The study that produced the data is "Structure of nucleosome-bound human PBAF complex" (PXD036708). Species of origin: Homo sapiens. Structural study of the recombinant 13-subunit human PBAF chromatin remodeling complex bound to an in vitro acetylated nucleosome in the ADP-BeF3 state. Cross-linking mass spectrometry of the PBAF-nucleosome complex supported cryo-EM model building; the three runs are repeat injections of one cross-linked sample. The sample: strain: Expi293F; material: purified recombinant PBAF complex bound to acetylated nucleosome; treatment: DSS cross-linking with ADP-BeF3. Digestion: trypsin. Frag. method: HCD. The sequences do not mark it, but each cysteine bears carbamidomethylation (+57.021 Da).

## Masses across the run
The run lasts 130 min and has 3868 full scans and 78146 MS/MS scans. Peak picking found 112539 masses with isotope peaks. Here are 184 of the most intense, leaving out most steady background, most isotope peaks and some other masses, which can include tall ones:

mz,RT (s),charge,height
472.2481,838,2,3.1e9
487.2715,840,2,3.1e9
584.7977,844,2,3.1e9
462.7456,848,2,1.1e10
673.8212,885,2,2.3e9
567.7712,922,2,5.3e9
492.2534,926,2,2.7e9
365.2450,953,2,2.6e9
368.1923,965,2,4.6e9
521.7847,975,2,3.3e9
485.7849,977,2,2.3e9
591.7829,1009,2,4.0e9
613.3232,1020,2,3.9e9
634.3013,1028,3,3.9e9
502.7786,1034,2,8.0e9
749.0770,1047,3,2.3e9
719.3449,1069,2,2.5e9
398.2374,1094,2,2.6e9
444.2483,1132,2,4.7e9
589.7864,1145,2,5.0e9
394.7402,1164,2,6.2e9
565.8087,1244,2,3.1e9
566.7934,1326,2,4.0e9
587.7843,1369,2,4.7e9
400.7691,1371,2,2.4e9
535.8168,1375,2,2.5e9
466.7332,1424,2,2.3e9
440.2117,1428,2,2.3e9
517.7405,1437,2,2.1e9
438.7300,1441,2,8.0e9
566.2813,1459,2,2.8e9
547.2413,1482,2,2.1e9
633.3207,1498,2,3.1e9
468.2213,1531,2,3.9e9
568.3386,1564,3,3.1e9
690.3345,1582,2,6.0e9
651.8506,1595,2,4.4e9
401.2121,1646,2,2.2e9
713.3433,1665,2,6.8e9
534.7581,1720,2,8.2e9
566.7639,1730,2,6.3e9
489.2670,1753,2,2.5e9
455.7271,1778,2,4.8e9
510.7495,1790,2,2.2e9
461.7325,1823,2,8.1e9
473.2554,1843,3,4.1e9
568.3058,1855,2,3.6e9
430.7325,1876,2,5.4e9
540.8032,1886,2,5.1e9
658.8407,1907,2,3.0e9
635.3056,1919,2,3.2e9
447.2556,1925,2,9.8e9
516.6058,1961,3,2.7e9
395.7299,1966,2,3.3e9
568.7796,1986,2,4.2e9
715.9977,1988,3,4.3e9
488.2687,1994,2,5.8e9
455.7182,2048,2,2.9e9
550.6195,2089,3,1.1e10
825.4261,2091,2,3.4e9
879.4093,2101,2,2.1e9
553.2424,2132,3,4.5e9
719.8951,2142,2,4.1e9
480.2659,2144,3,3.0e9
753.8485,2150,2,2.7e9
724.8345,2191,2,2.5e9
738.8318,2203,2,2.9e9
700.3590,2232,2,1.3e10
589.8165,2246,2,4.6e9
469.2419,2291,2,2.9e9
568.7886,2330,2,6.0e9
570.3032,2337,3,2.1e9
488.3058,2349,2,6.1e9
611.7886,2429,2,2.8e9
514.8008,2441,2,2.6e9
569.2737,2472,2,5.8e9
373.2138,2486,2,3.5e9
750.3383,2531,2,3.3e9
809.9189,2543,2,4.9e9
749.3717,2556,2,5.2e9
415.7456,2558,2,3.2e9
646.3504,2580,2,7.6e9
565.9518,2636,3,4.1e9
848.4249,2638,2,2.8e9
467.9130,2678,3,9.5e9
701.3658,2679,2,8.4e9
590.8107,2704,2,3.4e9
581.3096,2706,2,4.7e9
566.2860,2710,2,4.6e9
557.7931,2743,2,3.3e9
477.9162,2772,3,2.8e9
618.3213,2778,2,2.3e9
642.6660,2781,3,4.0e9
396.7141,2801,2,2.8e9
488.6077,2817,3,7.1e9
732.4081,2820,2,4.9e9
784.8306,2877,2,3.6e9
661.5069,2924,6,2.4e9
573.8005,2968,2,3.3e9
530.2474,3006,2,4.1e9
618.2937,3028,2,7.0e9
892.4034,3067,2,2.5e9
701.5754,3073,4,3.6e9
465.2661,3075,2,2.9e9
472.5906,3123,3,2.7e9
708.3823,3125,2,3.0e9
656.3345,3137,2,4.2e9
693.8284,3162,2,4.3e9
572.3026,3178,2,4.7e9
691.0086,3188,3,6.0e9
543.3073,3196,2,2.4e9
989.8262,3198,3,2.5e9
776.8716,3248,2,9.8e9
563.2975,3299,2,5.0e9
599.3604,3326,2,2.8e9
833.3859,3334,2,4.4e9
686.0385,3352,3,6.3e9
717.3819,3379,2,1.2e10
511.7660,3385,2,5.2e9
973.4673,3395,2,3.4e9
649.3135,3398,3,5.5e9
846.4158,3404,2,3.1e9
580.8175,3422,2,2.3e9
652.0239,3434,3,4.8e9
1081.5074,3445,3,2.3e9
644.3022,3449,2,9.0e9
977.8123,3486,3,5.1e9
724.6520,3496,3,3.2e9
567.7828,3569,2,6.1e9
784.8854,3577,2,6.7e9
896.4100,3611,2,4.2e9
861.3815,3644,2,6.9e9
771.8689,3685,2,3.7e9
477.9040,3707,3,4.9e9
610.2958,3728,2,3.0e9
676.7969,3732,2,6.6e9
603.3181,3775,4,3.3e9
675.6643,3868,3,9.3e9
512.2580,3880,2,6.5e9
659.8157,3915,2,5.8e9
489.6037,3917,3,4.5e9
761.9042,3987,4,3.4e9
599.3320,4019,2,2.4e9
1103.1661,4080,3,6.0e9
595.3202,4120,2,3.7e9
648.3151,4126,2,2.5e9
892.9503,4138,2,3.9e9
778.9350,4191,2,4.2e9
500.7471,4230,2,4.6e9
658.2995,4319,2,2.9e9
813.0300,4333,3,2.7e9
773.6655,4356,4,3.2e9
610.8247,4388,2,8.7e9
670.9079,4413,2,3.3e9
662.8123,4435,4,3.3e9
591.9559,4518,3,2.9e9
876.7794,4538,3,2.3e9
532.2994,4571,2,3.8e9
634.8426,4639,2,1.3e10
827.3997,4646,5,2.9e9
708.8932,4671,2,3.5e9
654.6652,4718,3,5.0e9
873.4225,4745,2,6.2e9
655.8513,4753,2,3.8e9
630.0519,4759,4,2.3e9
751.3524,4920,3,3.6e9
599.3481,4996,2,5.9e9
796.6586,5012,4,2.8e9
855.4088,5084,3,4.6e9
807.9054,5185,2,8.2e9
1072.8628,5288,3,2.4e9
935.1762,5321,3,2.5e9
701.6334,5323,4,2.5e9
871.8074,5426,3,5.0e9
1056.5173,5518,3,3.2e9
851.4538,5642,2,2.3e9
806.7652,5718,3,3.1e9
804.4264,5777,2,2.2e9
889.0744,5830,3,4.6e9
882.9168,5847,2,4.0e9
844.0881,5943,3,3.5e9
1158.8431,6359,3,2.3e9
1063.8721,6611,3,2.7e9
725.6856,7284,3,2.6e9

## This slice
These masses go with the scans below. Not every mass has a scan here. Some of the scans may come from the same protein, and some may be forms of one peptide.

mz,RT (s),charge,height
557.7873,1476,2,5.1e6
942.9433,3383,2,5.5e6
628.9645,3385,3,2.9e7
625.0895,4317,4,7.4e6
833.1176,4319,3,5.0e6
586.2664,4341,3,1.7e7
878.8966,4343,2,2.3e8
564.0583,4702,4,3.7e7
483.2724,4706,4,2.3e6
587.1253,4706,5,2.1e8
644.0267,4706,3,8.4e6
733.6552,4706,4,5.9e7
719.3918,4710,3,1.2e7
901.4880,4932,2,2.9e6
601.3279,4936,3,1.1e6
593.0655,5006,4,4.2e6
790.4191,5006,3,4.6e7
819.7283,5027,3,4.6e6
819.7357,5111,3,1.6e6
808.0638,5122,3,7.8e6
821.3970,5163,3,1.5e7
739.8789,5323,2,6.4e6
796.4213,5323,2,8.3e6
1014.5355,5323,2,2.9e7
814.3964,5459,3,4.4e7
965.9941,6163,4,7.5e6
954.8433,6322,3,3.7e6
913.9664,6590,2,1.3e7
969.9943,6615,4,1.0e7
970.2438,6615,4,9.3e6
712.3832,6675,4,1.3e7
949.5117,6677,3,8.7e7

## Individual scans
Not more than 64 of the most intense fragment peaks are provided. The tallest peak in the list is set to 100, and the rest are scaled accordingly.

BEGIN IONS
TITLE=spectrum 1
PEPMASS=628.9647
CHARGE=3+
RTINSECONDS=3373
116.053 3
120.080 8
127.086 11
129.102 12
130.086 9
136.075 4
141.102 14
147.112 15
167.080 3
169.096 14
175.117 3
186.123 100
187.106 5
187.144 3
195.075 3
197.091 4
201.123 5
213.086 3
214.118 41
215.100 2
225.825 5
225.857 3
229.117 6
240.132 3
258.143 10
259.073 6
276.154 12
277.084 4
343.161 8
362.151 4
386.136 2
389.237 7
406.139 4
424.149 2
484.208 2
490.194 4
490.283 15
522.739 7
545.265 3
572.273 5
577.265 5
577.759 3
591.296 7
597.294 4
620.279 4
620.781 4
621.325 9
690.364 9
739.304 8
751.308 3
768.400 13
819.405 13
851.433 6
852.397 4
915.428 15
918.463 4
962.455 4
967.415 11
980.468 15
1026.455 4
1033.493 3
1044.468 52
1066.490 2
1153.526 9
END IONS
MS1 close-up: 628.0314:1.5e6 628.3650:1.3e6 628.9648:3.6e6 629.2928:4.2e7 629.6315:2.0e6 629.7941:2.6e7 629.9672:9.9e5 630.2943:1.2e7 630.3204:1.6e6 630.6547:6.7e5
Likeliest peptide: KTACYDIDVEVDDTLK
Conf.: 0.90
Fragment ions: 129.10 is y(1)-H2O | 130.09 is y(1)-NH3 | 136.08 is imm. Y | 147.11 is y(1) | 484.21 is b(8)²⁺ | 591.30 is y(5) | 690.36 is y(6) | 739.30 is b(6) | 819.41 is y(7) | 852.40 is b(7) | 918.46 is y(8) | 967.42 is b(8) | 1033.49 is y(9) | 1066.49 is b(9)
Probable second peptide in the scan: NVEM[+15.9949]FMTIEK (2+, m/z 629.29): 214.12 is b(2) | 276.15 is y(2) | 343.16 is b(3) | 389.24 is y(3) | 490.19 is b(4) | 490.28 is y(4) | 621.33 is y(5) | 915.43 is y(7) | 1044.47 is y(8)

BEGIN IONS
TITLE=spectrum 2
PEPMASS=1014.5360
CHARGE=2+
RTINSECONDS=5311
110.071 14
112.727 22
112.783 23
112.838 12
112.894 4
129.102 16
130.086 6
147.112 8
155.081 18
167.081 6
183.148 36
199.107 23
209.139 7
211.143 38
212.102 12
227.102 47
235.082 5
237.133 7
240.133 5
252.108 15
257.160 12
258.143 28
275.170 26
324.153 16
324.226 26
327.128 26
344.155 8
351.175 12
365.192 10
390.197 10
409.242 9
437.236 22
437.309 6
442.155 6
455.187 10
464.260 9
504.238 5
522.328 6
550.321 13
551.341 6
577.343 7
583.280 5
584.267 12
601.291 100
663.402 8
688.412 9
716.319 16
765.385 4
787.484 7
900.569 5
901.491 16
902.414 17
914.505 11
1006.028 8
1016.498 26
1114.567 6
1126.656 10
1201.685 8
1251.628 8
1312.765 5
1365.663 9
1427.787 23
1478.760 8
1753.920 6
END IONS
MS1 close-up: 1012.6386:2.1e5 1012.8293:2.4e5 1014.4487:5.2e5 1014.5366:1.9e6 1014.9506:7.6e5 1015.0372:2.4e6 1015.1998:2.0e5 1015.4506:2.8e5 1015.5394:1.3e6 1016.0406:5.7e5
Likeliest peptide: PEPIIINHVISVDPNDQK
Conf.: 0.99
Fragment ions: 110.07 is imm. H | 129.10 is y(1)-H2O | 130.09 is y(1)-NH3 | 147.11 is y(1) | 183.15 is internal PI-CO | 199.11 is a(2) | 209.14 is internal HV-CO | 211.14 is internal PI | 212.10 is internal PN | 227.10 is b(2) | 237.13 is internal HV | 252.11 is internal NH | 257.16 is y(2)-H2O | 258.14 is y(2)-NH3 | 275.17 is y(2) | 324.15 is b(3) | 324.23 is internal PII | 327.13 is internal DPN | 351.18 is internal NHV | 365.19 is internal INH | 390.20 is y(3) | 409.24 is a(4) | 437.24 is b(4) | 437.31 is internal PIII | 442.16 is internal DPND | 455.19 is internal PNDQ | 464.26 is internal INHV | 504.24 is y(4) | 522.33 is a(5) | 550.32 is b(5) | 583.28 is y(5)-H2O | 584.27 is y(5)-NH3 | 601.29 is y(5) | 663.40 is b(6) | 688.41 is internal PIIINH | 716.32 is y(6) | 901.49 is y(16)²⁺ | 902.41 is y(8) | 914.51 is b(8) | 1006.03 is precursor-NH3²⁺ | 1114.57 is y(10) | 1126.66 is b(10) | 1251.63 is y(11) | 1312.77 is b(12) | 1365.66 is y(12) | 1427.79 is b(13) | 1478.76 is y(13) | 1753.92 is b(16)

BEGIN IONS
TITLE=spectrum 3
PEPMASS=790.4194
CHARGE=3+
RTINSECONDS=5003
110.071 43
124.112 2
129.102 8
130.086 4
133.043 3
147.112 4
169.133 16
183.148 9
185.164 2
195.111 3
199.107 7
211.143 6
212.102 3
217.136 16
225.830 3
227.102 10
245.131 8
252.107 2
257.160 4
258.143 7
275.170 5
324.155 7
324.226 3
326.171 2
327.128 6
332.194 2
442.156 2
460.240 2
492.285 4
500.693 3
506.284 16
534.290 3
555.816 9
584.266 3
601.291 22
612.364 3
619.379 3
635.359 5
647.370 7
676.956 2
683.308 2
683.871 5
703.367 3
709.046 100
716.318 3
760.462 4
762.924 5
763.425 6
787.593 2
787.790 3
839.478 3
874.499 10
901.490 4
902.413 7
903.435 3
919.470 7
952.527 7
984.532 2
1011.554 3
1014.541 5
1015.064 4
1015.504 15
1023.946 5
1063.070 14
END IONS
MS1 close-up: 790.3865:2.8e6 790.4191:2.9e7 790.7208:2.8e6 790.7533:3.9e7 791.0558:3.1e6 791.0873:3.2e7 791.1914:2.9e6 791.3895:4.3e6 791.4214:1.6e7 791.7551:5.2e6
Relative to scan 2, this peptide measures about 341.18 Da heavier. Recurring here: scan 2's y(1), y(2), y(5), y(6), y(8) and y(16)²⁺.
Likeliest peptide: LMPPEPIIINHVISVDPNDQK
Conf.: 0.90
Fragment ions: 110.07 is imm. H | 129.10 is y(1)-H2O | 130.09 is y(1)-NH3 | 147.11 is y(1) | 217.14 is a(2) | 245.13 is b(2) | 257.16 is y(2)-H2O | 258.14 is y(2)-NH3 | 275.17 is y(2) | 324.16 is internal PPE | 324.23 is internal PII | 327.13 is internal DPN | 442.16 is internal DPND | 534.29 is internal PPEPI | 584.27 is y(5)-NH3 | 601.29 is y(5) | 647.37 is internal PPEPII | 709.05 is y(19)³⁺ | 716.32 is y(6) | 901.49 is y(16)²⁺ | 902.41 is y(8) | 1014.54 is y(18)²⁺ | 1015.50 is y(9) | 1063.07 is y(19)²⁺

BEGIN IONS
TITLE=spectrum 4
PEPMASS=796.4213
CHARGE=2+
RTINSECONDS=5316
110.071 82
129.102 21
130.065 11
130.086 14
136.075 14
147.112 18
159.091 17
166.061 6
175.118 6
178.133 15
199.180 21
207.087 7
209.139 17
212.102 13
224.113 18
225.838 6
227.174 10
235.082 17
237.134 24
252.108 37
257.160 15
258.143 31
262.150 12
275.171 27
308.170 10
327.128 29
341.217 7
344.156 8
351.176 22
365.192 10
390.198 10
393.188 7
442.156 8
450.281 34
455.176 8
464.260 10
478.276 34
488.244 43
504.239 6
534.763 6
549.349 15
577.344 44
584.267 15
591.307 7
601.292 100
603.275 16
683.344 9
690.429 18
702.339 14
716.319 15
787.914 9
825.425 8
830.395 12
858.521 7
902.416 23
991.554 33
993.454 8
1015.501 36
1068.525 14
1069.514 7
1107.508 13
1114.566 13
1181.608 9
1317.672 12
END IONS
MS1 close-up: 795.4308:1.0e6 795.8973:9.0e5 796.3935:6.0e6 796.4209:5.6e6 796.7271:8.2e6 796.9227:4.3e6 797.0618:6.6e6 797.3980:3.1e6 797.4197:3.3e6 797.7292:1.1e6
Against scan 2, this peptide measures about 436.23 Da lighter. The two peak together, so the shorter may have broken off the longer in the ion source. The peaks in common include that scan's y(1), y(2), y(3), y(4), y(5), y(6), y(8) and y(10). Moved by the same mass: scan 2's b(6) to 227.17 (b(2) here), b(8) to 478.28 (b(4) here), b(10) to 690.43 (b(6) here), b(13) to 991.55 (b(9) here), b(16) to 1317.67 (b(12) here).
Likeliest peptide: IINHVISVDPNDQK
Conf.: 0.99
Fragment ions: 110.07 is imm. H | 129.10 is y(1)-H2O | 130.09 is y(1)-NH3 | 147.11 is y(1) | 199.18 is a(2) | 209.14 is internal HV-CO | 212.10 is internal PN | 224.11 is internal NH-CO | 227.17 is b(2) | 237.13 is internal HV | 252.11 is internal NH | 257.16 is y(2)-H2O | 258.14 is y(2)-NH3 | 275.17 is y(2) | 327.13 is internal DPN | 341.22 is b(3) | 351.18 is internal NHV | 365.19 is internal INH | 390.20 is y(3) | 442.16 is internal DPND | 450.28 is a(4) | 464.26 is internal INHV | 478.28 is b(4) | 504.24 is y(4) | 549.35 is a(5) | 577.34 is b(5) | 584.27 is y(5)-NH3 | 601.29 is y(5) | 683.34 is y(12)²⁺ | 690.43 is b(6) | 716.32 is y(6) | 787.91 is precursor-NH3²⁺ | 858.52 is b(8)-H2O | 902.42 is y(8) | 991.55 is b(9) | 1015.50 is y(9) | 1114.57 is y(10) | 1317.67 is b(12)

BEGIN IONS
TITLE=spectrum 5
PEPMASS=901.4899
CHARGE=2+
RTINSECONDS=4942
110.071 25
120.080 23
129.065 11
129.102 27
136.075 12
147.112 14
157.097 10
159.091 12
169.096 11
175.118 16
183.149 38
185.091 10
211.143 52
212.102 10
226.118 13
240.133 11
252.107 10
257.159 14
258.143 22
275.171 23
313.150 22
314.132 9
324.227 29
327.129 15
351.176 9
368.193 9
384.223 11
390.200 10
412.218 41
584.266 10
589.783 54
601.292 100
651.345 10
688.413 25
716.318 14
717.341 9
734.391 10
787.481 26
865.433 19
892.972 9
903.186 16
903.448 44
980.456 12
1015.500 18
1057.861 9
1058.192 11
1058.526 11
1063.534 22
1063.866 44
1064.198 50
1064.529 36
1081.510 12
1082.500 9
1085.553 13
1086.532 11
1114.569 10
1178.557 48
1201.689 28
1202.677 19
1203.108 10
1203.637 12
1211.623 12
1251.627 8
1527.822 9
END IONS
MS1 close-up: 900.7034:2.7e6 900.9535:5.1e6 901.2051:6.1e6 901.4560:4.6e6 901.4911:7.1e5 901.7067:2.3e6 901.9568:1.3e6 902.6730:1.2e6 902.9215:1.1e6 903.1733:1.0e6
Compared with scan 4, the neutral mass is about 210.14 Da heavier. The peaks in common include that scan's y(1), y(2), y(3), y(5), y(6), y(9) and y(10). Shifted by that mass: scan 4's b(4) to 688.41 (b(6) here), b(5) to 787.48 (b(7) here), b(9) to 1201.69 (b(11) here), b(12) to 1527.82 (b(14) here).
Likeliest peptide: PIIINHVISVDPNDQK
Conf.: 0.99
Fragment ions: 110.07 is imm. H | 129.10 is y(1)-H2O | 147.11 is y(1) | 183.15 is a(2) | 211.14 is b(2) | 257.16 is y(2)-H2O | 258.14 is y(2)-NH3 | 275.17 is y(2) | 324.23 is b(3) | 327.13 is internal DPN | 351.18 is internal NHV | 390.20 is y(3) | 584.27 is y(5)-NH3 | 601.29 is y(5) | 688.41 is b(6) | 716.32 is y(6) | 787.48 is b(7) | 892.97 is precursor-NH3²⁺ | 1015.50 is y(9) | 1114.57 is y(10) | 1201.69 is b(11) | 1251.63 is y(11) | 1527.82 is b(14)

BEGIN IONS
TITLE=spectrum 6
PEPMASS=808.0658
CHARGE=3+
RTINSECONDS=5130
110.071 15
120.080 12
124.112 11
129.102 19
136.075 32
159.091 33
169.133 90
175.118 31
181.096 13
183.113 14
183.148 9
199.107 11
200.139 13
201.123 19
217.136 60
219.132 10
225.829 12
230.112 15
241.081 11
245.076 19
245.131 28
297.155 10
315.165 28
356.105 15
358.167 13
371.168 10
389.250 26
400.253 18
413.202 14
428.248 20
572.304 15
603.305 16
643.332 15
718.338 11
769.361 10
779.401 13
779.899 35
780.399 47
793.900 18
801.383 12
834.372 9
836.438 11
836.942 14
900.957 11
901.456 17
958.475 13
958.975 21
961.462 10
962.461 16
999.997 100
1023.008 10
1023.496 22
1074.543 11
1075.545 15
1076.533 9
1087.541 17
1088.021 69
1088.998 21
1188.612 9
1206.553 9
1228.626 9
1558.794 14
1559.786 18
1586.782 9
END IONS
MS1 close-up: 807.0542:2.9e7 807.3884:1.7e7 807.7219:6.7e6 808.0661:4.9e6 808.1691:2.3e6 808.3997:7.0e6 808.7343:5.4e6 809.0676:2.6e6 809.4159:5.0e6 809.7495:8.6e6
Likeliest peptide: unidentified

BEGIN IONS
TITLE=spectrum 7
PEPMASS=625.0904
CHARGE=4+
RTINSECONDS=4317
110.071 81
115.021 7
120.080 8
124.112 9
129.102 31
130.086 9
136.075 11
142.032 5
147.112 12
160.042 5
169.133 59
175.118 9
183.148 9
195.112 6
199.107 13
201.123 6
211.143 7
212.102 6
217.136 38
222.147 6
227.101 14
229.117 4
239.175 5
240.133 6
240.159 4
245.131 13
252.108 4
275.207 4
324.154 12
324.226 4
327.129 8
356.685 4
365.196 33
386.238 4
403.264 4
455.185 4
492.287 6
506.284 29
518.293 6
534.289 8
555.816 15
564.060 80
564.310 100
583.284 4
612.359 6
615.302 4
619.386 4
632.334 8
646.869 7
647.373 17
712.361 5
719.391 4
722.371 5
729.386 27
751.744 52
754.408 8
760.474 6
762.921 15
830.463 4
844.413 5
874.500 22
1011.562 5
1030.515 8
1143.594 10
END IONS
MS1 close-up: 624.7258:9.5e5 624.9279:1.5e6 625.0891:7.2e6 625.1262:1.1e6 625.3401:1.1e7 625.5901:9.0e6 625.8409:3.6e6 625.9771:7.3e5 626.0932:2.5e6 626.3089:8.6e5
Against scan 3, the neutral mass is about 128.10 Da heavier. The peaks in common include that scan's b(2) and y(1). Shifted by that mass: that scan's y(2) to 403.26 (y(3) here), y(5) to 729.39 (y(6) here), y(6) to 844.41 (y(7) here), y(8) to 1030.52 (y(9) here), y(9) to 1143.59 (y(10) here).
Likeliest peptide: LMPPEPIIINHVISVDPNDQKK
Conf.: 0.99
Fragment ions: 110.07 is imm. H | 129.10 is y(1)-H2O | 130.09 is y(1)-NH3 | 147.11 is y(1) | 217.14 is a(2) | 245.13 is b(2) | 275.21 is y(2) | 324.15 is internal PPE | 324.23 is internal PII | 327.13 is internal DPN | 356.69 is y(6)-NH3²⁺ | 365.20 is y(6)²⁺ | 386.24 is y(3)-NH3 | 403.26 is y(3) | 455.19 is internal PNDQ | 518.29 is y(4) | 534.29 is internal PPEPI | 564.06 is y(20)⁴⁺ | 564.31 is y(20)⁴⁺ iso1 | 583.28 is internal PNDQK | 615.30 is y(5)-NH3 | 632.33 is y(5) | 647.37 is internal PPEPII | 712.36 is y(6)-NH3 | 719.39 is y(19)³⁺ | 729.39 is y(6) | 751.74 is y(20)³⁺ | 844.41 is y(7) | 1030.52 is y(9) | 1143.59 is y(10)

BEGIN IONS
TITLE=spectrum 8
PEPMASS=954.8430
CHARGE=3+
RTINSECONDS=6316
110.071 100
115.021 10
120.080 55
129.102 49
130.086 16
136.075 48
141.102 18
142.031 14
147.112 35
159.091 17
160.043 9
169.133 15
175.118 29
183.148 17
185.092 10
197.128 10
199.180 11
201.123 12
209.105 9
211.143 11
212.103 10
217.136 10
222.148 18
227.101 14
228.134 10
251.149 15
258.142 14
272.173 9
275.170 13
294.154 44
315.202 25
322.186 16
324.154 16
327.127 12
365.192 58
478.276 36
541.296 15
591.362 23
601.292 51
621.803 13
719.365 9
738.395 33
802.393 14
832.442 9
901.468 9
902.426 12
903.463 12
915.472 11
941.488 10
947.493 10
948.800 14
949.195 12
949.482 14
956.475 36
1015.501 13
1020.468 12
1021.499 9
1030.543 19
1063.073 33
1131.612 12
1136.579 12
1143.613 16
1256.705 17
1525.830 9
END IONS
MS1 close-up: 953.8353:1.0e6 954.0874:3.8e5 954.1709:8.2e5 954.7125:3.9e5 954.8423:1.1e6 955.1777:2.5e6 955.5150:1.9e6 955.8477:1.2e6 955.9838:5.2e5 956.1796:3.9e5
Likeliest peptide: [+43.0058]-LHALLM[+15.9949]PPEPIIINHVISVDPNDQK
Conf.: 0.40
Fragment ions: 110.07 is imm. H | 129.10 is a(1) | 130.09 is y(1)-NH3 | 147.11 is y(1) | 183.15 is internal PI-CO | 201.12 is internal IS | 209.11 is internal HA | 211.14 is internal PI | 212.10 is internal PN | 227.10 is internal PE | 228.13 is internal IN | 258.14 is y(2)-NH3 | 275.17 is y(2) | 294.15 is b(2) | 322.19 is internal HAL | 324.15 is internal PPE | 327.13 is internal DPN | 365.19 is b(3) | 478.28 is b(4) | 591.36 is b(5) | 601.29 is y(5) | 738.40 is b(6) | 902.43 is y(8) | 1015.50 is y(9) | 1063.07 is y(19)²⁺ | 1131.61 is b(20)²⁺ | 1136.58 is y(20)²⁺

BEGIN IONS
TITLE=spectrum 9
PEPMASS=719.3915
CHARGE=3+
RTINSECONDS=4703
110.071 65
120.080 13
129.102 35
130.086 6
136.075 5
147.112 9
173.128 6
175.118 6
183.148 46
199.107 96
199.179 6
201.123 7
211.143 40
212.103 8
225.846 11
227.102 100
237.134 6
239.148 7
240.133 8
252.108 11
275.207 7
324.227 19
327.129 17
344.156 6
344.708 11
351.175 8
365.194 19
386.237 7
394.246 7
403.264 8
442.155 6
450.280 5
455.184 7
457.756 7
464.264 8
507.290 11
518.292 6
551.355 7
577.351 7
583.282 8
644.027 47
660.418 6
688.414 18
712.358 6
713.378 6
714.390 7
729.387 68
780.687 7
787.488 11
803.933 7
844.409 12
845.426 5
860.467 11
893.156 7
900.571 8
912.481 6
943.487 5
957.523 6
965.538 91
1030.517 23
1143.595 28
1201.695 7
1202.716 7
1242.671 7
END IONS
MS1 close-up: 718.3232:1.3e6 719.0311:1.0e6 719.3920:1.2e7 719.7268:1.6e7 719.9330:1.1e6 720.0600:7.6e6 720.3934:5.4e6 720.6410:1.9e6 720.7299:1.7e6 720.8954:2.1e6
Against scan 2, this peptide measures about 128.10 Da heavier. Recurring here: that scan's b(2) and y(1). Moved by the same mass: scan 2's y(2) to 403.26 (y(3) here), y(3) to 518.29 (y(4) here), y(5) to 729.39 (y(6) here), y(6) to 844.41 (y(7) here), y(8) to 1030.52 (y(9) here).
Likeliest peptide: PEPIIINHVISVDPNDQKK
Conf.: 0.99
Fragment ions: 110.07 is imm. H | 129.10 is y(1)-H2O | 130.09 is y(1)-NH3 | 147.11 is y(1) | 173.13 is internal IS-CO | 183.15 is internal PI-CO | 199.11 is a(2) | 201.12 is internal IS | 211.14 is internal PI | 212.10 is internal PN | 227.10 is b(2) | 237.13 is internal HV | 252.11 is internal NH | 275.21 is y(2) | 324.23 is internal PII | 327.13 is internal DPN | 351.18 is internal NHV | 365.19 is y(6)²⁺ | 386.24 is y(3)-NH3 | 403.26 is y(3) | 442.16 is internal DPND | 455.18 is internal PNDQ | 457.76 is b(8)²⁺ | 507.29 is b(9)²⁺ | 518.29 is y(4) | 551.36 is internal PIIIN | 583.28 is internal PNDQK | 644.03 is y(17)³⁺ | 688.41 is internal PIIINH | 712.36 is y(6)-NH3 | 713.38 is precursor-H2O³⁺ | 714.39 is b(13)²⁺ | 729.39 is y(6) | 803.93 is y(14)²⁺ | 844.41 is y(7) | 860.47 is y(15)²⁺ | 943.49 is y(8) | 965.54 is y(17)²⁺ | 1030.52 is y(9) | 1143.60 is y(10) | 1242.67 is y(11)

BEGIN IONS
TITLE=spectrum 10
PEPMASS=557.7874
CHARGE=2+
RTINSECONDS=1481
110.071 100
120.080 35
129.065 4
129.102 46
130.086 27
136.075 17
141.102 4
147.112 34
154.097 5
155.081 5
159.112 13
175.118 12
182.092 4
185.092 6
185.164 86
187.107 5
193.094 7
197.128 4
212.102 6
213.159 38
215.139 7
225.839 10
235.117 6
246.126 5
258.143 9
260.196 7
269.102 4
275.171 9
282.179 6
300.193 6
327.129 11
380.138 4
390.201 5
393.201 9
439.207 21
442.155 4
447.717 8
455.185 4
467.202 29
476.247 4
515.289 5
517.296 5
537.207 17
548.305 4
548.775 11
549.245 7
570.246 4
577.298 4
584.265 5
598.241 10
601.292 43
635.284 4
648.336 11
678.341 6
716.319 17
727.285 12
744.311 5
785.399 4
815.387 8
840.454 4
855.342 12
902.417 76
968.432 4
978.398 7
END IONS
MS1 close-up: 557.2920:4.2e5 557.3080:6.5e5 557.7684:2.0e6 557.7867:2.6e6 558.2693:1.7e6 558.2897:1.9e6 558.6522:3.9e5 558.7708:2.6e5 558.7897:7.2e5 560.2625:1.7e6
Against scan 4, the neutral mass is about 477.27 Da lighter. The peaks in common include scan 4's y(1), y(2), y(3), y(5), y(6) and y(8). Shifted by that mass: scan 4's b(6) to 213.16 (b(2) here).
Likeliest peptide: VISVDPNDQK
Conf.: 0.99
Fragment ions: 129.10 is y(1)-H2O | 130.09 is y(1)-NH3 | 147.11 is y(1) | 159.11 is internal SV-CO | 185.16 is a(2) | 187.11 is internal SV | 212.10 is internal PN | 213.16 is b(2) | 258.14 is y(2)-NH3 | 275.17 is y(2) | 282.18 is b(3)-H2O | 300.19 is b(3) | 327.13 is internal DPN | 390.20 is y(3) | 442.16 is internal DPND | 455.19 is internal PNDQ | 584.27 is y(5)-NH3 | 601.29 is y(5) | 716.32 is y(6) | 815.39 is y(7) | 902.42 is y(8)

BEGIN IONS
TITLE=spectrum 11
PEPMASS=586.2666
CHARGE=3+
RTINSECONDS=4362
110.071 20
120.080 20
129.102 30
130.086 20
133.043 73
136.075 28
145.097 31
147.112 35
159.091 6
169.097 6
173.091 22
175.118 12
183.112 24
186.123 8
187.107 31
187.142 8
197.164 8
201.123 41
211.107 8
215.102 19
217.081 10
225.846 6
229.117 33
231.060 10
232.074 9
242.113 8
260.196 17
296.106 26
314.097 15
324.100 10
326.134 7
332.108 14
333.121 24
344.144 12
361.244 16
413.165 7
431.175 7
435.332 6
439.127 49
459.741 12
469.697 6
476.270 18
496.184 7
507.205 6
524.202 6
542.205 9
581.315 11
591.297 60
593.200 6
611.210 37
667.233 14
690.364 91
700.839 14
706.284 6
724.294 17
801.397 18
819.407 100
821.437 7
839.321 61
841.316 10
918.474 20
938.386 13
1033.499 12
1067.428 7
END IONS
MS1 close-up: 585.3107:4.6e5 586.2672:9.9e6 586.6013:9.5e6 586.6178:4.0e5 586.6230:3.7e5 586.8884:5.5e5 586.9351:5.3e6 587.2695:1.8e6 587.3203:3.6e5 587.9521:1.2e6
Against scan 1, this peptide measures about 128.09 Da lighter. Shared peaks include that scan's y(1), y(5), y(6), y(7), y(8) and y(9). Moved by the same mass: scan 1's b(6) to 611.21 (b(5) here), b(7) to 724.29 (b(6) here), b(8) to 839.32 (b(7) here), b(9) to 938.39 (b(8) here).
Likeliest peptide: TACYDIDVEVDDTLK
Conf.: 0.99
Fragment ions: 129.10 is y(1)-H2O | 130.09 is y(1)-NH3 | 133.04 is imm. C(cam) | 136.08 is imm. Y | 145.10 is a(2) | 147.11 is y(1) | 173.09 is b(2) | 187.11 is internal DV-CO | 201.12 is internal DI-CO | 215.10 is internal DV | 217.08 is internal DT | 229.12 is internal DI | 231.06 is internal DD | 232.07 is internal AC | 260.20 is y(2) | 296.11 is internal CY-CO | 314.10 is internal DDT-H2O | 324.10 is internal CY | 332.11 is internal DDT | 333.12 is b(3) | 344.14 is internal DID | 361.24 is y(3) | 431.18 is internal VDDT | 439.13 is internal CYD | 459.74 is y(8)²⁺ | 476.27 is y(4) | 496.18 is b(4) | 507.21 is internal YDID | 591.30 is y(5) | 593.20 is b(5)-H2O | 611.21 is b(5) | 690.36 is y(6) | 706.28 is b(6)-H2O | 724.29 is b(6) | 801.40 is y(7)-H2O | 819.41 is y(7) | 839.32 is b(7) | 918.47 is y(8) | 938.39 is b(8) | 1033.50 is y(9) | 1067.43 is b(9)

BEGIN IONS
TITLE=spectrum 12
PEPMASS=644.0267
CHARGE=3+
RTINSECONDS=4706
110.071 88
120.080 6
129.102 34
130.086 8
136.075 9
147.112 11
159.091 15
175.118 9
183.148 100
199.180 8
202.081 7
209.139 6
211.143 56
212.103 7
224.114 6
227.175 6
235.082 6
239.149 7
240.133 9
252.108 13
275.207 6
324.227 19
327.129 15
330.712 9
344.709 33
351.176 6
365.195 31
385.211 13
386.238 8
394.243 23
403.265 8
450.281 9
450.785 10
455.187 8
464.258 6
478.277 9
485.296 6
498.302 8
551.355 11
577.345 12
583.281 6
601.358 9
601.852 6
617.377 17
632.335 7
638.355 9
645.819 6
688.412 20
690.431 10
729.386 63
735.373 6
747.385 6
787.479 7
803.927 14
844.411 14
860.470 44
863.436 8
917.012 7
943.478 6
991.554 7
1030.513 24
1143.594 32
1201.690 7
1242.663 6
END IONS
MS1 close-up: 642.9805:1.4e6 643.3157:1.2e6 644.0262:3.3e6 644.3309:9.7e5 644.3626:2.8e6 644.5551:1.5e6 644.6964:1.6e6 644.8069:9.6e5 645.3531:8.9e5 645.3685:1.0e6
Compared with scan 5, this peptide measures about 128.09 Da heavier. Shared peaks include that scan's b(2), b(3), b(6), b(7), b(11) and y(1). Shifted by that mass: scan 5's y(2) to 403.27 (y(3) here), y(5) to 729.39 (y(6) here), y(6) to 844.41 (y(7) here), y(9) to 1143.59 (y(10) here), y(10) to 1242.66 (y(11) here).
Likeliest peptide: PIIINHVISVDPNDQKK
Conf.: 0.99
Fragment ions: 110.07 is imm. H | 129.10 is y(1)-H2O | 130.09 is y(1)-NH3 | 147.11 is y(1) | 183.15 is a(2) | 199.18 is internal II-CO | 211.14 is b(2) | 212.10 is internal PN | 224.11 is internal NH-CO | 227.18 is internal II | 252.11 is internal NH | 275.21 is y(2) | 324.23 is b(3) | 327.13 is internal DPN | 344.71 is b(6)²⁺ | 351.18 is internal NHV | 365.20 is y(6)²⁺ | 386.24 is y(3)-NH3 | 394.24 is b(7)²⁺ | 403.27 is y(3) | 450.79 is b(8)²⁺ | 455.19 is internal PNDQ | 464.26 is internal INHV | 478.28 is internal IINH | 485.30 is b(9)-H2O²⁺ | 551.36 is b(5) | 583.28 is internal PNDQK | 632.34 is y(5) | 638.36 is precursor-NH3³⁺ | 688.41 is b(6) | 729.39 is y(6) | 747.39 is y(13)²⁺ | 787.48 is b(7) | 803.93 is y(14)²⁺ | 844.41 is y(7) | 860.47 is y(15)²⁺ | 917.01 is y(16)²⁺ | 943.48 is y(8) | 1030.51 is y(9) | 1143.59 is y(10) | 1201.69 is b(11) | 1242.66 is y(11)

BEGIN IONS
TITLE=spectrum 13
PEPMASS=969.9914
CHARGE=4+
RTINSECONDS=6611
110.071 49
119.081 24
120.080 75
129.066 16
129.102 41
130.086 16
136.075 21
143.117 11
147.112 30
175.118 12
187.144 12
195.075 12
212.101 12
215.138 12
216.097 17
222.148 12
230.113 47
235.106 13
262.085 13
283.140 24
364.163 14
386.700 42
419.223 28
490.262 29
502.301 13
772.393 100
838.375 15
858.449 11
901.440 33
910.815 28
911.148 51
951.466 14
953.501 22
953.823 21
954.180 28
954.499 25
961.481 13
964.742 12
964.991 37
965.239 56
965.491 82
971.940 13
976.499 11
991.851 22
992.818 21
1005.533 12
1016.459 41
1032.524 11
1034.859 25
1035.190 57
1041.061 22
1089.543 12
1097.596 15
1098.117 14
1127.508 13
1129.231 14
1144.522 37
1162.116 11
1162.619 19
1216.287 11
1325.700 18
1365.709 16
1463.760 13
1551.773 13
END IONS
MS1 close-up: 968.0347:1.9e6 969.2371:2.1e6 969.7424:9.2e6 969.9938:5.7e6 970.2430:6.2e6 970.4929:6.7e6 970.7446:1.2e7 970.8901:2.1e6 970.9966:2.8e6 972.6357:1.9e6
Likeliest peptide: TQM[+15.9949]NSFLLSTASQQEIATLDNKIHETIETINQLK isolated at M+1
Conf.: 0.55
Other candidates: TQM[+15.9949]NSFLLSTASQ[+0.9840]QEIATLDNKIHETIETINQLK (0.15); TQM[+15.9949]NSFLLSTASQQ[+0.9840]EIATLDNKIHETIETINQLK (0.15)
Fragment ions (best match): 110.07 is imm. H | 120.08 is imm. F | 129.10 is y(1)-H2O | 130.09 is y(1)-NH3 | 147.11 is y(1) | 212.10 is b(2)-H2O | 230.11 is b(2) | 502.30 is y(4) | 838.38 is b(7) | 951.47 is b(8) | 965.24 is precursor-H2O⁴⁺ | 965.49 is precursor-NH3⁴⁺ | 1005.53 is y(17)²⁺ | 1041.06 is y(18)²⁺ | 1097.60 is y(19)²⁺ | 1162.12 is y(20)²⁺ | 1162.62 is y(20)²⁺ iso1 | 1216.29 is y(32)³⁺ | 1325.70 is y(11)

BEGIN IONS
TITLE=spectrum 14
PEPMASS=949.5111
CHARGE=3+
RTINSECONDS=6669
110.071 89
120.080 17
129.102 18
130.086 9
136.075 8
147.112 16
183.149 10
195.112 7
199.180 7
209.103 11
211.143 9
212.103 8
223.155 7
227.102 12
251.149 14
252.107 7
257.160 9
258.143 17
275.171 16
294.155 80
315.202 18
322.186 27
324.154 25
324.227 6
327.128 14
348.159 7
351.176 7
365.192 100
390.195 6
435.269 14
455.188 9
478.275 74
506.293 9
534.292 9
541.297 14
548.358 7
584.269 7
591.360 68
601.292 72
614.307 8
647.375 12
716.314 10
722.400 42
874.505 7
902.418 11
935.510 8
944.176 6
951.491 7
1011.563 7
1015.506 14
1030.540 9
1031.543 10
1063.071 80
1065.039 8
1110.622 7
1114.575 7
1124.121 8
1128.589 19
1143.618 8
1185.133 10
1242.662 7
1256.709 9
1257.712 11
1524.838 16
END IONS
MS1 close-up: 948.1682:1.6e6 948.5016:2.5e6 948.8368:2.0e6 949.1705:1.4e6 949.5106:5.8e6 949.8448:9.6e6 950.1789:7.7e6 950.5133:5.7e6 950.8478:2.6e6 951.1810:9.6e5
Compared with scan 3, the neutral mass is about 477.28 Da heavier. Shared peaks include that scan's y(1), y(2), y(5), y(6), y(8), y(9) and y(19)²⁺. Shifted by that mass: that scan's b(2) to 722.40 (b(6) here).
Likeliest peptide: [+43.0058]-LHALLMPPEPIIINHVISVDPNDQK
Conf.: 0.90
Fragment ions: 110.07 is imm. H | 129.10 is a(1) | 130.09 is y(1)-NH3 | 147.11 is y(1) | 183.15 is internal PI-CO | 195.11 is internal PP | 209.10 is internal HA | 211.14 is internal PI | 212.10 is internal PN | 227.10 is internal PE | 252.11 is internal NH | 257.16 is y(2)-H2O | 258.14 is y(2)-NH3 | 275.17 is y(2) | 294.16 is b(2) | 322.19 is internal HAL | 324.15 is internal PPE | 324.23 is internal PII | 327.13 is internal DPN | 351.18 is internal NHV | 365.19 is b(3) | 390.20 is y(3) | 435.27 is internal HALL | 455.19 is internal PNDQ | 478.28 is b(4) | 534.29 is internal PPEPI | 584.27 is y(5)-NH3 | 591.36 is b(5) | 601.29 is y(5) | 647.38 is internal PPEPII | 716.31 is y(6) | 722.40 is b(6) | 902.42 is y(8) | 1015.51 is y(9) | 1063.07 is y(19)²⁺ | 1114.58 is y(10) | 1128.59 is y(20)²⁺ | 1185.13 is y(21)²⁺

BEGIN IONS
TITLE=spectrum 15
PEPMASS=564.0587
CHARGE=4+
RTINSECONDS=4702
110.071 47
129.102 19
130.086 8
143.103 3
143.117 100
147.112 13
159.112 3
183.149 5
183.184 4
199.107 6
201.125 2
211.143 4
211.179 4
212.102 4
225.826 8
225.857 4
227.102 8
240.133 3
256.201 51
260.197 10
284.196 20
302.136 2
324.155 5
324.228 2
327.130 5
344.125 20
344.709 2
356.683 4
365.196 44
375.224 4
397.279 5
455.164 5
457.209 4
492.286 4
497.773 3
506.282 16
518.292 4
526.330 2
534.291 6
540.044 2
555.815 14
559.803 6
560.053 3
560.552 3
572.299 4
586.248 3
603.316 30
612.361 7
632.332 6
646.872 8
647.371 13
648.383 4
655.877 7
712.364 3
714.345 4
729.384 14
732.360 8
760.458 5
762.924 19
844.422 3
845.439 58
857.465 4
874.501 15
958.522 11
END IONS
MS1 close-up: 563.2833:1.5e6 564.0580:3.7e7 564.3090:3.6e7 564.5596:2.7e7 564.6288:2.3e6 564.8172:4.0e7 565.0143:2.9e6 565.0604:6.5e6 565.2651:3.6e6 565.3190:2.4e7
Relative to scan 9, this peptide measures about 97.05 Da heavier. Recurring here: scan 9's y(1), y(4), y(6), y(6)²⁺ and y(7). Shifted by that mass, divided by the ion's charge: scan 9's b(2) to 324.16 (b(3) here), b(8)²⁺ to 506.28 (b(9)²⁺ here), b(9)²⁺ to 555.82 (b(10)²⁺ here), b(13)²⁺ to 762.92 (b(14)²⁺ here).
Likeliest peptide: PPEPIIINHVISVDPNDQKK
Conf.: 0.99
Fragment ions: 110.07 is imm. H | 129.10 is y(1)-H2O | 130.09 is y(1)-NH3 | 147.11 is y(1) | 302.14 is internal SVD | 324.16 is b(3) | 324.23 is internal PII | 327.13 is internal DPN | 356.68 is y(6)-NH3²⁺ | 365.20 is y(6)²⁺ | 497.77 is b(9)-NH3²⁺ | 506.28 is b(9)²⁺ | 518.29 is y(4) | 534.29 is b(5) | 555.82 is b(10)²⁺ | 559.80 is precursor-NH3⁴⁺ | 560.05 is precursor-NH3⁴⁺ iso1 | 572.30 is y(10)²⁺ | 612.36 is b(11)²⁺ | 632.33 is y(5) | 646.87 is b(12)-H2O²⁺ | 647.37 is b(6) | 655.88 is b(12)²⁺ | 712.36 is y(6)-NH3 | 729.38 is y(6) | 760.46 is b(7) | 762.92 is b(14)²⁺ | 844.42 is y(7) | 857.47 is b(8)-NH3 | 874.50 is b(8)

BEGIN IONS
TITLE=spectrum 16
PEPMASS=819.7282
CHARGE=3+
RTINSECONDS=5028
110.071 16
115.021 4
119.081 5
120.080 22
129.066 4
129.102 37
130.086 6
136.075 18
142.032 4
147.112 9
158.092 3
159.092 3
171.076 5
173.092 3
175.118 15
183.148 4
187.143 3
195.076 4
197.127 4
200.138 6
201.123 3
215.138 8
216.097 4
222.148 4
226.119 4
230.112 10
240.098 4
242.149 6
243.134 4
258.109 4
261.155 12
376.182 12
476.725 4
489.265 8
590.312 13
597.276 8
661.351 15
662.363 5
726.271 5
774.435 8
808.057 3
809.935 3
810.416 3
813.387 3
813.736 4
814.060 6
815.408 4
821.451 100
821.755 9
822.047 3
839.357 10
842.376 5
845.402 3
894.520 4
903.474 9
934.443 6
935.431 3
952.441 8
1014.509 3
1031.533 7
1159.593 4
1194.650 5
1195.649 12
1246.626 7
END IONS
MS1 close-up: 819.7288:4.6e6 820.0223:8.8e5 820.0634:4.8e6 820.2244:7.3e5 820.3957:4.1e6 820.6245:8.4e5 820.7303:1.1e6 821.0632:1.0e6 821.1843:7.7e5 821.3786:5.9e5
Likeliest peptide: TQM[+15.9949]N[+0.9840]SFLLSTASQQEIATLDNK
Conf.: 0.95
Fragment ions: 120.08 is imm. F | 129.10 is y(1)-H2O | 130.09 is y(1)-NH3 | 147.11 is y(1) | 230.11 is b(2) | 261.16 is y(2) | 376.18 is y(3) | 489.27 is y(4) | 590.31 is y(5) | 661.35 is y(6) | 726.27 is b(6) | 774.44 is y(7) | 814.06 is precursor-NH3³⁺ | 839.36 is b(7) | 903.47 is y(8) | 952.44 is b(8) | 1014.51 is y(9)-NH3 | 1031.53 is y(9) | 1159.59 is y(10) | 1246.63 is y(11)

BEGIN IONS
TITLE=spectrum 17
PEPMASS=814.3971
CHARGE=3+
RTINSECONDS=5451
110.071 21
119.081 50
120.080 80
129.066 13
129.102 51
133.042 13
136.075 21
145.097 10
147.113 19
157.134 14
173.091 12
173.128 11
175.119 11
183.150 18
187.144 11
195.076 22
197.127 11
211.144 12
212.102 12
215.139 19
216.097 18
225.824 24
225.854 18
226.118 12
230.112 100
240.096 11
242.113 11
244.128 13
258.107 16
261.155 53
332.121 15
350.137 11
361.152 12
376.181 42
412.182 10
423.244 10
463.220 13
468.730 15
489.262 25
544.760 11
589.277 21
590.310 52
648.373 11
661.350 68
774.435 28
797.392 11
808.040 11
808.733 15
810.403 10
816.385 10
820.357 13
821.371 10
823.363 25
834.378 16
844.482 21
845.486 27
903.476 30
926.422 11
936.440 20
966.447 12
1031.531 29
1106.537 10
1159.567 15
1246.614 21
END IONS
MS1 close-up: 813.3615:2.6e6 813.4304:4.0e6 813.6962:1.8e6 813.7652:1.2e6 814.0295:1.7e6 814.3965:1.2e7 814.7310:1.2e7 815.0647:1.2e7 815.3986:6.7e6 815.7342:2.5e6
Against scan 16, the neutral mass is about 15.99 Da lighter. Recurring here: that scan's y(3), y(4), y(5), y(6), y(7), y(8), y(9) and y(11). Shifted by that mass: scan 16's b(7) to 823.36, b(8) to 936.44.
Likeliest peptide: TQMN[+0.9840]SFLLSTASQQEIATLDNK
Conf.: 0.95
Fragment ions: 120.08 is imm. F | 129.10 is y(1)-H2O | 145.10 is internal TA-CO | 147.11 is y(1) | 173.09 is internal TA | 187.14 is internal TL-CO | 197.13 is internal TL-H2O | 212.10 is b(2)-H2O | 215.14 is internal TL | 216.10 is internal SQ | 230.11 is b(2) | 240.10 is internal QE-H2O | 244.13 is y(2)-NH3 | 258.11 is internal QE | 261.16 is y(2) | 361.15 is b(3) | 376.18 is y(3) | 463.22 is internal N[+0.9840]SFL | 489.26 is y(4) | 590.31 is y(5) | 661.35 is y(6) | 774.44 is y(7) | 808.73 is precursor-NH3³⁺ | 823.36 is b(7) | 903.48 is y(8) | 936.44 is b(8) | 1031.53 is y(9) | 1106.54 is y(20)²⁺ | 1246.61 is y(11)

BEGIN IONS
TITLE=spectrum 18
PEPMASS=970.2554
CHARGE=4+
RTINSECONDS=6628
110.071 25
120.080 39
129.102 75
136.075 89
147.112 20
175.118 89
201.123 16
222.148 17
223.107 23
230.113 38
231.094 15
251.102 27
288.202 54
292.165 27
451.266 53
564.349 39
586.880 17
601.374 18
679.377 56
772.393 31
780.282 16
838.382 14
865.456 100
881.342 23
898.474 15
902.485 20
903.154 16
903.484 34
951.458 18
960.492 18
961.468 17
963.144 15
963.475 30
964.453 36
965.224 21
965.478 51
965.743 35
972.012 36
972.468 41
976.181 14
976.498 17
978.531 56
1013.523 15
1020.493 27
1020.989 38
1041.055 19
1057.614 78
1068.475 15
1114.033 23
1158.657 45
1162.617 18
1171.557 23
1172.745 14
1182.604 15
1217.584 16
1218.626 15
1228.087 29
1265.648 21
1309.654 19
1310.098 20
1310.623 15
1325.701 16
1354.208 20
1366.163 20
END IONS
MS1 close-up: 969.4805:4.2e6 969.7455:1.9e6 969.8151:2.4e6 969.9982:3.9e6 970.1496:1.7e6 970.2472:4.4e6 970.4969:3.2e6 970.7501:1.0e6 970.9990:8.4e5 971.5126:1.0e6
Likeliest peptide: TQM[+15.9949]NSFLLSTASQQEIATLDNKIHETIETINQLK isolated at M+2
Conf.: 0.55
Fragment ions: 110.07 is imm. H | 120.08 is imm. F | 129.10 is y(1)-H2O | 147.11 is y(1) | 230.11 is b(2) | 838.38 is b(7) | 898.47 is y(15)²⁺ | 951.46 is b(8) | 965.48 is precursor-NH3⁴⁺ | 1013.52 is y(27)³⁺ | 1020.49 is b(9)-H2O | 1041.06 is y(18)²⁺ | 1325.70 is y(11)

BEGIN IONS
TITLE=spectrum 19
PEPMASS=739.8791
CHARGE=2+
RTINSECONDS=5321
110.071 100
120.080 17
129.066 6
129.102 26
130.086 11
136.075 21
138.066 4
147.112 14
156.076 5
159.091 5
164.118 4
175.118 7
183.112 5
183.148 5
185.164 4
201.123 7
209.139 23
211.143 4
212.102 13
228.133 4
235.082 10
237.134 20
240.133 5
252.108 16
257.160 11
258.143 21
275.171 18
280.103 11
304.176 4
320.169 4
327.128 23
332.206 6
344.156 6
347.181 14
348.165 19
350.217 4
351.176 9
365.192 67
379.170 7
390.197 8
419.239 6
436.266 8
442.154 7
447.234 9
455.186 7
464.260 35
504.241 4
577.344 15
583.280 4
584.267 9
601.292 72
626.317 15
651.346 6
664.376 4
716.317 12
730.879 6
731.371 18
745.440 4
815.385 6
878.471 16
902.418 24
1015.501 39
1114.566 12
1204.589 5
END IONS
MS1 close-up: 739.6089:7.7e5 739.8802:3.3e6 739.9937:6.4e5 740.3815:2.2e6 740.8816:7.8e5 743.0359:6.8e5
Against scan 4, this peptide measures about 113.08 Da lighter. The two peak together, so the shorter may have broken off the longer in the ion source. The peaks in common include that scan's y(2), y(3), y(4), y(5), y(6), y(8), y(9) and y(10). Moved by the same mass: scan 4's b(3) to 228.13 (b(2) here), b(4) to 365.19 (b(3) here), b(5) to 464.26 (b(4) here), b(6) to 577.34 (b(5) here), b(9) to 878.47 (b(8) here).
Likeliest peptide: INHVISVDPNDQK
Conf.: 0.99
Fragment ions: 110.07 is imm. H | 129.10 is y(1)-H2O | 130.09 is y(1)-NH3 | 147.11 is y(1) | 183.11 is internal IS-H2O | 201.12 is internal IS | 209.14 is internal HV-CO | 212.10 is internal PN | 228.13 is b(2) | 237.13 is internal HV | 252.11 is internal NH | 257.16 is y(2)-H2O | 258.14 is y(2)-NH3 | 275.17 is y(2) | 327.13 is internal DPN | 347.18 is b(3)-H2O | 348.17 is b(3)-NH3 | 350.22 is internal HVI | 351.18 is internal NHV | 365.19 is b(3) | 390.20 is y(3) | 436.27 is a(4) | 442.15 is internal DPND | 447.23 is b(4)-NH3 | 455.19 is internal PNDQ | 464.26 is b(4) | 504.24 is y(4) | 577.34 is b(5) | 583.28 is y(5)-H2O | 584.27 is y(5)-NH3 | 601.29 is y(5) | 626.32 is y(11)²⁺ | 664.38 is b(6) | 716.32 is y(6) | 730.88 is precursor-H2O²⁺ | 731.37 is precursor-NH3²⁺ | 745.44 is b(7)-H2O | 815.39 is y(7) | 878.47 is b(8) | 902.42 is y(8) | 1015.50 is y(9) | 1114.57 is y(10) | 1204.59 is b(11)

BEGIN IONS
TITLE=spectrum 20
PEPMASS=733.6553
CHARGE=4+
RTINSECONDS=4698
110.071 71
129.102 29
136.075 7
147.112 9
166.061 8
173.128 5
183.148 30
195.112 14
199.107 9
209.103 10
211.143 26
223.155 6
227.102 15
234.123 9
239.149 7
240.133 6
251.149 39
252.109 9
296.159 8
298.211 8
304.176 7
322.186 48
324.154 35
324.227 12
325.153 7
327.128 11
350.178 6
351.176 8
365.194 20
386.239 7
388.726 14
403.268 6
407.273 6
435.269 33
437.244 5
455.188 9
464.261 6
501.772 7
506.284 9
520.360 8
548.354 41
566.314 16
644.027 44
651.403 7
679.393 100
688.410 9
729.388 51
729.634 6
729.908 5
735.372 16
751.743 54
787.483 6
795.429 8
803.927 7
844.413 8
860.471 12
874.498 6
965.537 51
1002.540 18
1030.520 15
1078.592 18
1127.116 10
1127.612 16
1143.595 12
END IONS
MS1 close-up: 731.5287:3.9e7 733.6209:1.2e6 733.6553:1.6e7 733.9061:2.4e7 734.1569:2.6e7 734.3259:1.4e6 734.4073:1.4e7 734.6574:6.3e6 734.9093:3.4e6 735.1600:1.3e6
Relative to scan 7, this peptide measures about 434.26 Da heavier. The peaks in common include that scan's y(1), y(3), y(6), y(6)²⁺, y(7), y(9), y(10) and y(20)³⁺. Shifted by that mass: that scan's b(2) to 679.39 (b(6) here).
Likeliest peptide: LHALLMPPEPIIINHVISVDPNDQKK
Conf.: 0.99
Fragment ions: 110.07 is imm. H | 129.10 is y(1)-H2O | 147.11 is y(1) | 183.15 is internal PI-CO | 195.11 is internal PP | 199.11 is internal PE-CO | 209.10 is internal HA | 211.14 is internal PI | 223.16 is a(2) | 227.10 is internal PE | 251.15 is b(2) | 252.11 is internal NH | 298.21 is internal ALL | 304.18 is b(3)-H2O | 322.19 is b(3) | 324.15 is internal PPE | 324.23 is internal PII | 327.13 is internal DPN | 351.18 is internal NHV | 365.19 is y(6)²⁺ | 386.24 is y(3)-NH3 | 388.73 is b(7)²⁺ | 403.27 is y(3) | 407.27 is a(4) | 435.27 is b(4) | 455.19 is internal PNDQ | 464.26 is internal INHV | 501.77 is b(9)²⁺ | 520.36 is a(5) | 548.35 is b(5) | 644.03 is y(17)³⁺ | 651.40 is a(6) | 679.39 is b(6) | 688.41 is internal PIIINH | 729.39 is y(6) | 751.74 is y(20)³⁺ | 795.43 is y(21)³⁺ | 803.93 is y(14)²⁺ | 844.41 is y(7) | 860.47 is y(15)²⁺ | 965.54 is y(17)²⁺ | 1002.54 is b(9) | 1030.52 is y(9) | 1078.59 is y(19)²⁺ | 1127.12 is y(20)²⁺ | 1127.61 is y(20)²⁺ iso1 | 1143.60 is y(10)

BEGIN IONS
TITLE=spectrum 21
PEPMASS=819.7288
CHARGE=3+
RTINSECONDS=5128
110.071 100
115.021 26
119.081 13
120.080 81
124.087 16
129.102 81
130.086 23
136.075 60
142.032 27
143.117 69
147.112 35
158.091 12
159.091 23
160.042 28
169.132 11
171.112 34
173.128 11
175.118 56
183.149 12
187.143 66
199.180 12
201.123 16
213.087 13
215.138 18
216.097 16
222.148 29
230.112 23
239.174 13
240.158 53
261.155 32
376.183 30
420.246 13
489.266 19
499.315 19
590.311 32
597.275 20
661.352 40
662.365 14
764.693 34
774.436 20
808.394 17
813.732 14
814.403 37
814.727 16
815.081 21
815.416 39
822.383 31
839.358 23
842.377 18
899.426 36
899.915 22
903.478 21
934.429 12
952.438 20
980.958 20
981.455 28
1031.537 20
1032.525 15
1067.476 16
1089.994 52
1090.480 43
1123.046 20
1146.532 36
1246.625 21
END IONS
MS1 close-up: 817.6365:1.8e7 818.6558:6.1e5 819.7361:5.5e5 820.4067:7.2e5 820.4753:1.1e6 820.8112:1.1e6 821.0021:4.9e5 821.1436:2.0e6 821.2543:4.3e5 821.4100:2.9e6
Same precursor as scan 16, but 2 min later. Shared peaks include that scan's y(3), y(4), y(5), y(6), y(7), y(8), y(9) and y(11).
Likeliest peptide: TQM[+15.9949]N[+0.9840]SFLLSTASQQEIATLDNK
Conf.: 0.95
Fragment ions: 120.08 is imm. F | 129.10 is y(1)-H2O | 130.09 is y(1)-NH3 | 147.11 is y(1) | 213.09 is b(2)-NH3 | 230.11 is b(2) | 261.16 is y(2) | 376.18 is y(3) | 489.27 is y(4) | 590.31 is y(5) | 661.35 is y(6) | 774.44 is y(7) | 813.73 is precursor-H2O³⁺ | 839.36 is b(7) | 903.48 is y(8) | 934.43 is b(8)-H2O | 952.44 is b(8) | 1031.54 is y(9) | 1246.63 is y(11)

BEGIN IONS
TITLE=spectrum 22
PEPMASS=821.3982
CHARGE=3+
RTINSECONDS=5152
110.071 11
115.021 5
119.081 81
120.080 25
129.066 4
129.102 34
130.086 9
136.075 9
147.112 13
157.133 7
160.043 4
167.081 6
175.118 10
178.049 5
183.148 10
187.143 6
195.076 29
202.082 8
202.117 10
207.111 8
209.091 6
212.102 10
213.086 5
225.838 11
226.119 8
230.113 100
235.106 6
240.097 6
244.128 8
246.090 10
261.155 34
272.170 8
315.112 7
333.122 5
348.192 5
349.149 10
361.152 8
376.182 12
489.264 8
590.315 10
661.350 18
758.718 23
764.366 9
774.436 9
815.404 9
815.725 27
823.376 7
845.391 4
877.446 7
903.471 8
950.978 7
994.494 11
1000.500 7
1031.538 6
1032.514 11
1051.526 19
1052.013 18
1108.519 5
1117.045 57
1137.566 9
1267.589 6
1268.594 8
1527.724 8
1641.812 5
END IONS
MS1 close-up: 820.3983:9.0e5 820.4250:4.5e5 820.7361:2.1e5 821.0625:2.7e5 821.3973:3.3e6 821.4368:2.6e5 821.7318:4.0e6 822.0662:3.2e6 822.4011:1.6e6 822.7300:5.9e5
Likeliest peptide: none found

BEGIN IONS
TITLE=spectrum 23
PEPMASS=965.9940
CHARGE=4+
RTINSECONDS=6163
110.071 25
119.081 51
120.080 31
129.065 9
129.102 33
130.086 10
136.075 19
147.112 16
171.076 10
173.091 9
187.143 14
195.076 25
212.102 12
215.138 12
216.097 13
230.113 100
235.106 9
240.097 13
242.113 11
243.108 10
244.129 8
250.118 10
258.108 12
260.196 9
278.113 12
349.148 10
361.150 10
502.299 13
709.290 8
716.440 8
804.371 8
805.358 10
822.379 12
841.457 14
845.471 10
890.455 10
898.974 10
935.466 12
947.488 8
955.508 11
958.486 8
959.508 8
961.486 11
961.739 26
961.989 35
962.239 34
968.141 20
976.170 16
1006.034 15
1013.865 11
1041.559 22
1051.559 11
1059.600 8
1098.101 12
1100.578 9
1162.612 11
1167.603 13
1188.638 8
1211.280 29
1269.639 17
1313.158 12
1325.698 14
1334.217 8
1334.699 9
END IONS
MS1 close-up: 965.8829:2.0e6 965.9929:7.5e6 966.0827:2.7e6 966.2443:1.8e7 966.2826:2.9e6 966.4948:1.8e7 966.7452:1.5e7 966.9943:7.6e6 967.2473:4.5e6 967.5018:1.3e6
Relative to scan 17, this peptide measures about 1419.78 Da heavier. Shared peaks include scan 17's b(2), b(3) and y(1).
Likeliest peptide: TQMNSFLLSTASQQEIATLDN[+0.9840]KIHETIETINQLK
Conf.: 0.95
Fragment ions: 110.07 is imm. H | 120.08 is imm. F | 129.10 is y(1)-H2O | 130.09 is y(1)-NH3 | 147.11 is y(1) | 173.09 is internal TA | 187.14 is internal TL-CO | 212.10 is b(2)-H2O | 215.14 is internal TL | 216.10 is internal SQ | 230.11 is b(2) | 235.11 is internal SF | 240.10 is internal QE-H2O | 243.11 is internal NQ | 244.13 is internal N[+0.9840]K | 258.11 is internal QE | 260.20 is y(2) | 349.15 is internal NSF | 361.15 is b(3) | 502.30 is y(4) | 709.29 is b(6) | 716.44 is y(6) | 804.37 is b(7)-H2O | 805.36 is b(7)-NH3 | 822.38 is b(7) | 841.46 is y(14)²⁺ | 845.47 is y(7) | 890.46 is y(15)-NH3²⁺ | 898.97 is y(15)²⁺ | 935.47 is b(8) | 955.51 is y(16)²⁺ | 961.49 is precursor-H2O⁴⁺ | 961.74 is precursor-NH3⁴⁺ | 961.99 is precursor-NH3⁴⁺ iso1 | 962.24 is precursor-NH3⁴⁺ iso2 | 976.17 is y(26)³⁺ | 1006.03 is y(17)²⁺ | 1013.87 is y(27)³⁺ | 1041.56 is y(18)²⁺ | 1051.56 is y(28)³⁺ | 1059.60 is y(9) | 1098.10 is y(19)²⁺ | 1100.58 is y(29)³⁺ | 1162.61 is y(20)²⁺ | 1167.60 is y(31)³⁺ | 1188.64 is y(10) | 1211.28 is y(32)³⁺ | 1325.70 is y(11)

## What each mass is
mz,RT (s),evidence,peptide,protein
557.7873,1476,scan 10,VISVDPNDQK,SMARCD1 (or a close relative)
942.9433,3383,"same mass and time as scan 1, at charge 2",KTACYDIDVEVDDTLK,SMARCD1
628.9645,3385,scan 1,KTACYDIDVEVDDTLK,SMARCD1
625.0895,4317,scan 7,LMPPEPIIINHVISVDPNDQKK,SMARCD1
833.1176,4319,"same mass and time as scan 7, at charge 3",LMPPEPIIINHVISVDPNDQKK,SMARCD1
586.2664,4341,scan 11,TACYDIDVEVDDTLK,SMARCD1
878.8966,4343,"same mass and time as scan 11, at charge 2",TACYDIDVEVDDTLK,SMARCD1
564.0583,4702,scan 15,PPEPIIINHVISVDPNDQKK,SMARCD1
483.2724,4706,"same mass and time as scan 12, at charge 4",PIIINHVISVDPNDQKK,SMARCD1
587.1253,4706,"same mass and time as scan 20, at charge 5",LHALLMPPEPIIINHVISVDPNDQKK,SMARCD1
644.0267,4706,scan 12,PIIINHVISVDPNDQKK,SMARCD1
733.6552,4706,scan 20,LHALLMPPEPIIINHVISVDPNDQKK,SMARCD1
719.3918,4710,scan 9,PEPIIINHVISVDPNDQKK,SMARCD1
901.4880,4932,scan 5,PIIINHVISVDPNDQK,SMARCD1
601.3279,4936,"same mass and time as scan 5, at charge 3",PIIINHVISVDPNDQK,SMARCD1
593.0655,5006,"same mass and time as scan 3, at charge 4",LMPPEPIIINHVISVDPNDQK,SMARCD1
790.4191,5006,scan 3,LMPPEPIIINHVISVDPNDQK,SMARCD1
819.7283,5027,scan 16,TQM[+15.9949]N[+0.9840]SFLLSTASQQEIATLDNK,SMARCD1
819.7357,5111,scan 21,TQM[+15.9949]N[+0.9840]SFLLSTASQQEIATLDNK,SMARCD1
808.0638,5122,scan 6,unlabelled,-
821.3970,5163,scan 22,unlabelled,-
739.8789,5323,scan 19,INHVISVDPNDQK,SMARCD1 (or a close relative)
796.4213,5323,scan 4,IINHVISVDPNDQK,SMARCD1
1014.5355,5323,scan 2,PEPIIINHVISVDPNDQK,SMARCD1
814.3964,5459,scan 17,TQMN[+0.9840]SFLLSTASQQEIATLDNK,SMARCD1
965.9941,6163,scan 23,TQMNSFLLSTASQQEIATLDN[+0.9840]KIHETIETINQLK,SMARCD1
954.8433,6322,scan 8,[+43.0058]-LHALLM[+15.9949]PPEPIIINHVISVDPNDQK (only a guess),"SMARCD1, if the peptide is right"
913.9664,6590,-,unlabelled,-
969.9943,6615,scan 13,TQM[+15.9949]NSFLLSTASQQEIATLDNKIHETIETINQLK isolated at M+1 (modification uncertain),SMARCD1
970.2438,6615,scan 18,TQM[+15.9949]NSFLLSTASQQEIATLDNKIHETIETINQLK isolated at M+2 (uncertain),"SMARCD1, if the peptide is right"
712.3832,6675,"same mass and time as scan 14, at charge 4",[+43.0058]-LHALLMPPEPIIINHVISVDPNDQK,SMARCD1
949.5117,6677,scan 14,[+43.0058]-LHALLMPPEPIIINHVISVDPNDQK,SMARCD1

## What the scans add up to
- Scans 1, 2, 3, 4, 5, 7, 9, 10, 11, 12, 13, 14, 15, 16, 17, 19, 20, 21 and 23: 16 peptides of SWI/SNF-related matrix-associated actin-dependent regulator of chromatin subfamily D member 1 (SMARCD1, Q96GM5). These scans cover residues 361-435 of its 515 residues. 2 of the peptides could also come from a close relative. Scans 8 and 18 may belong here too.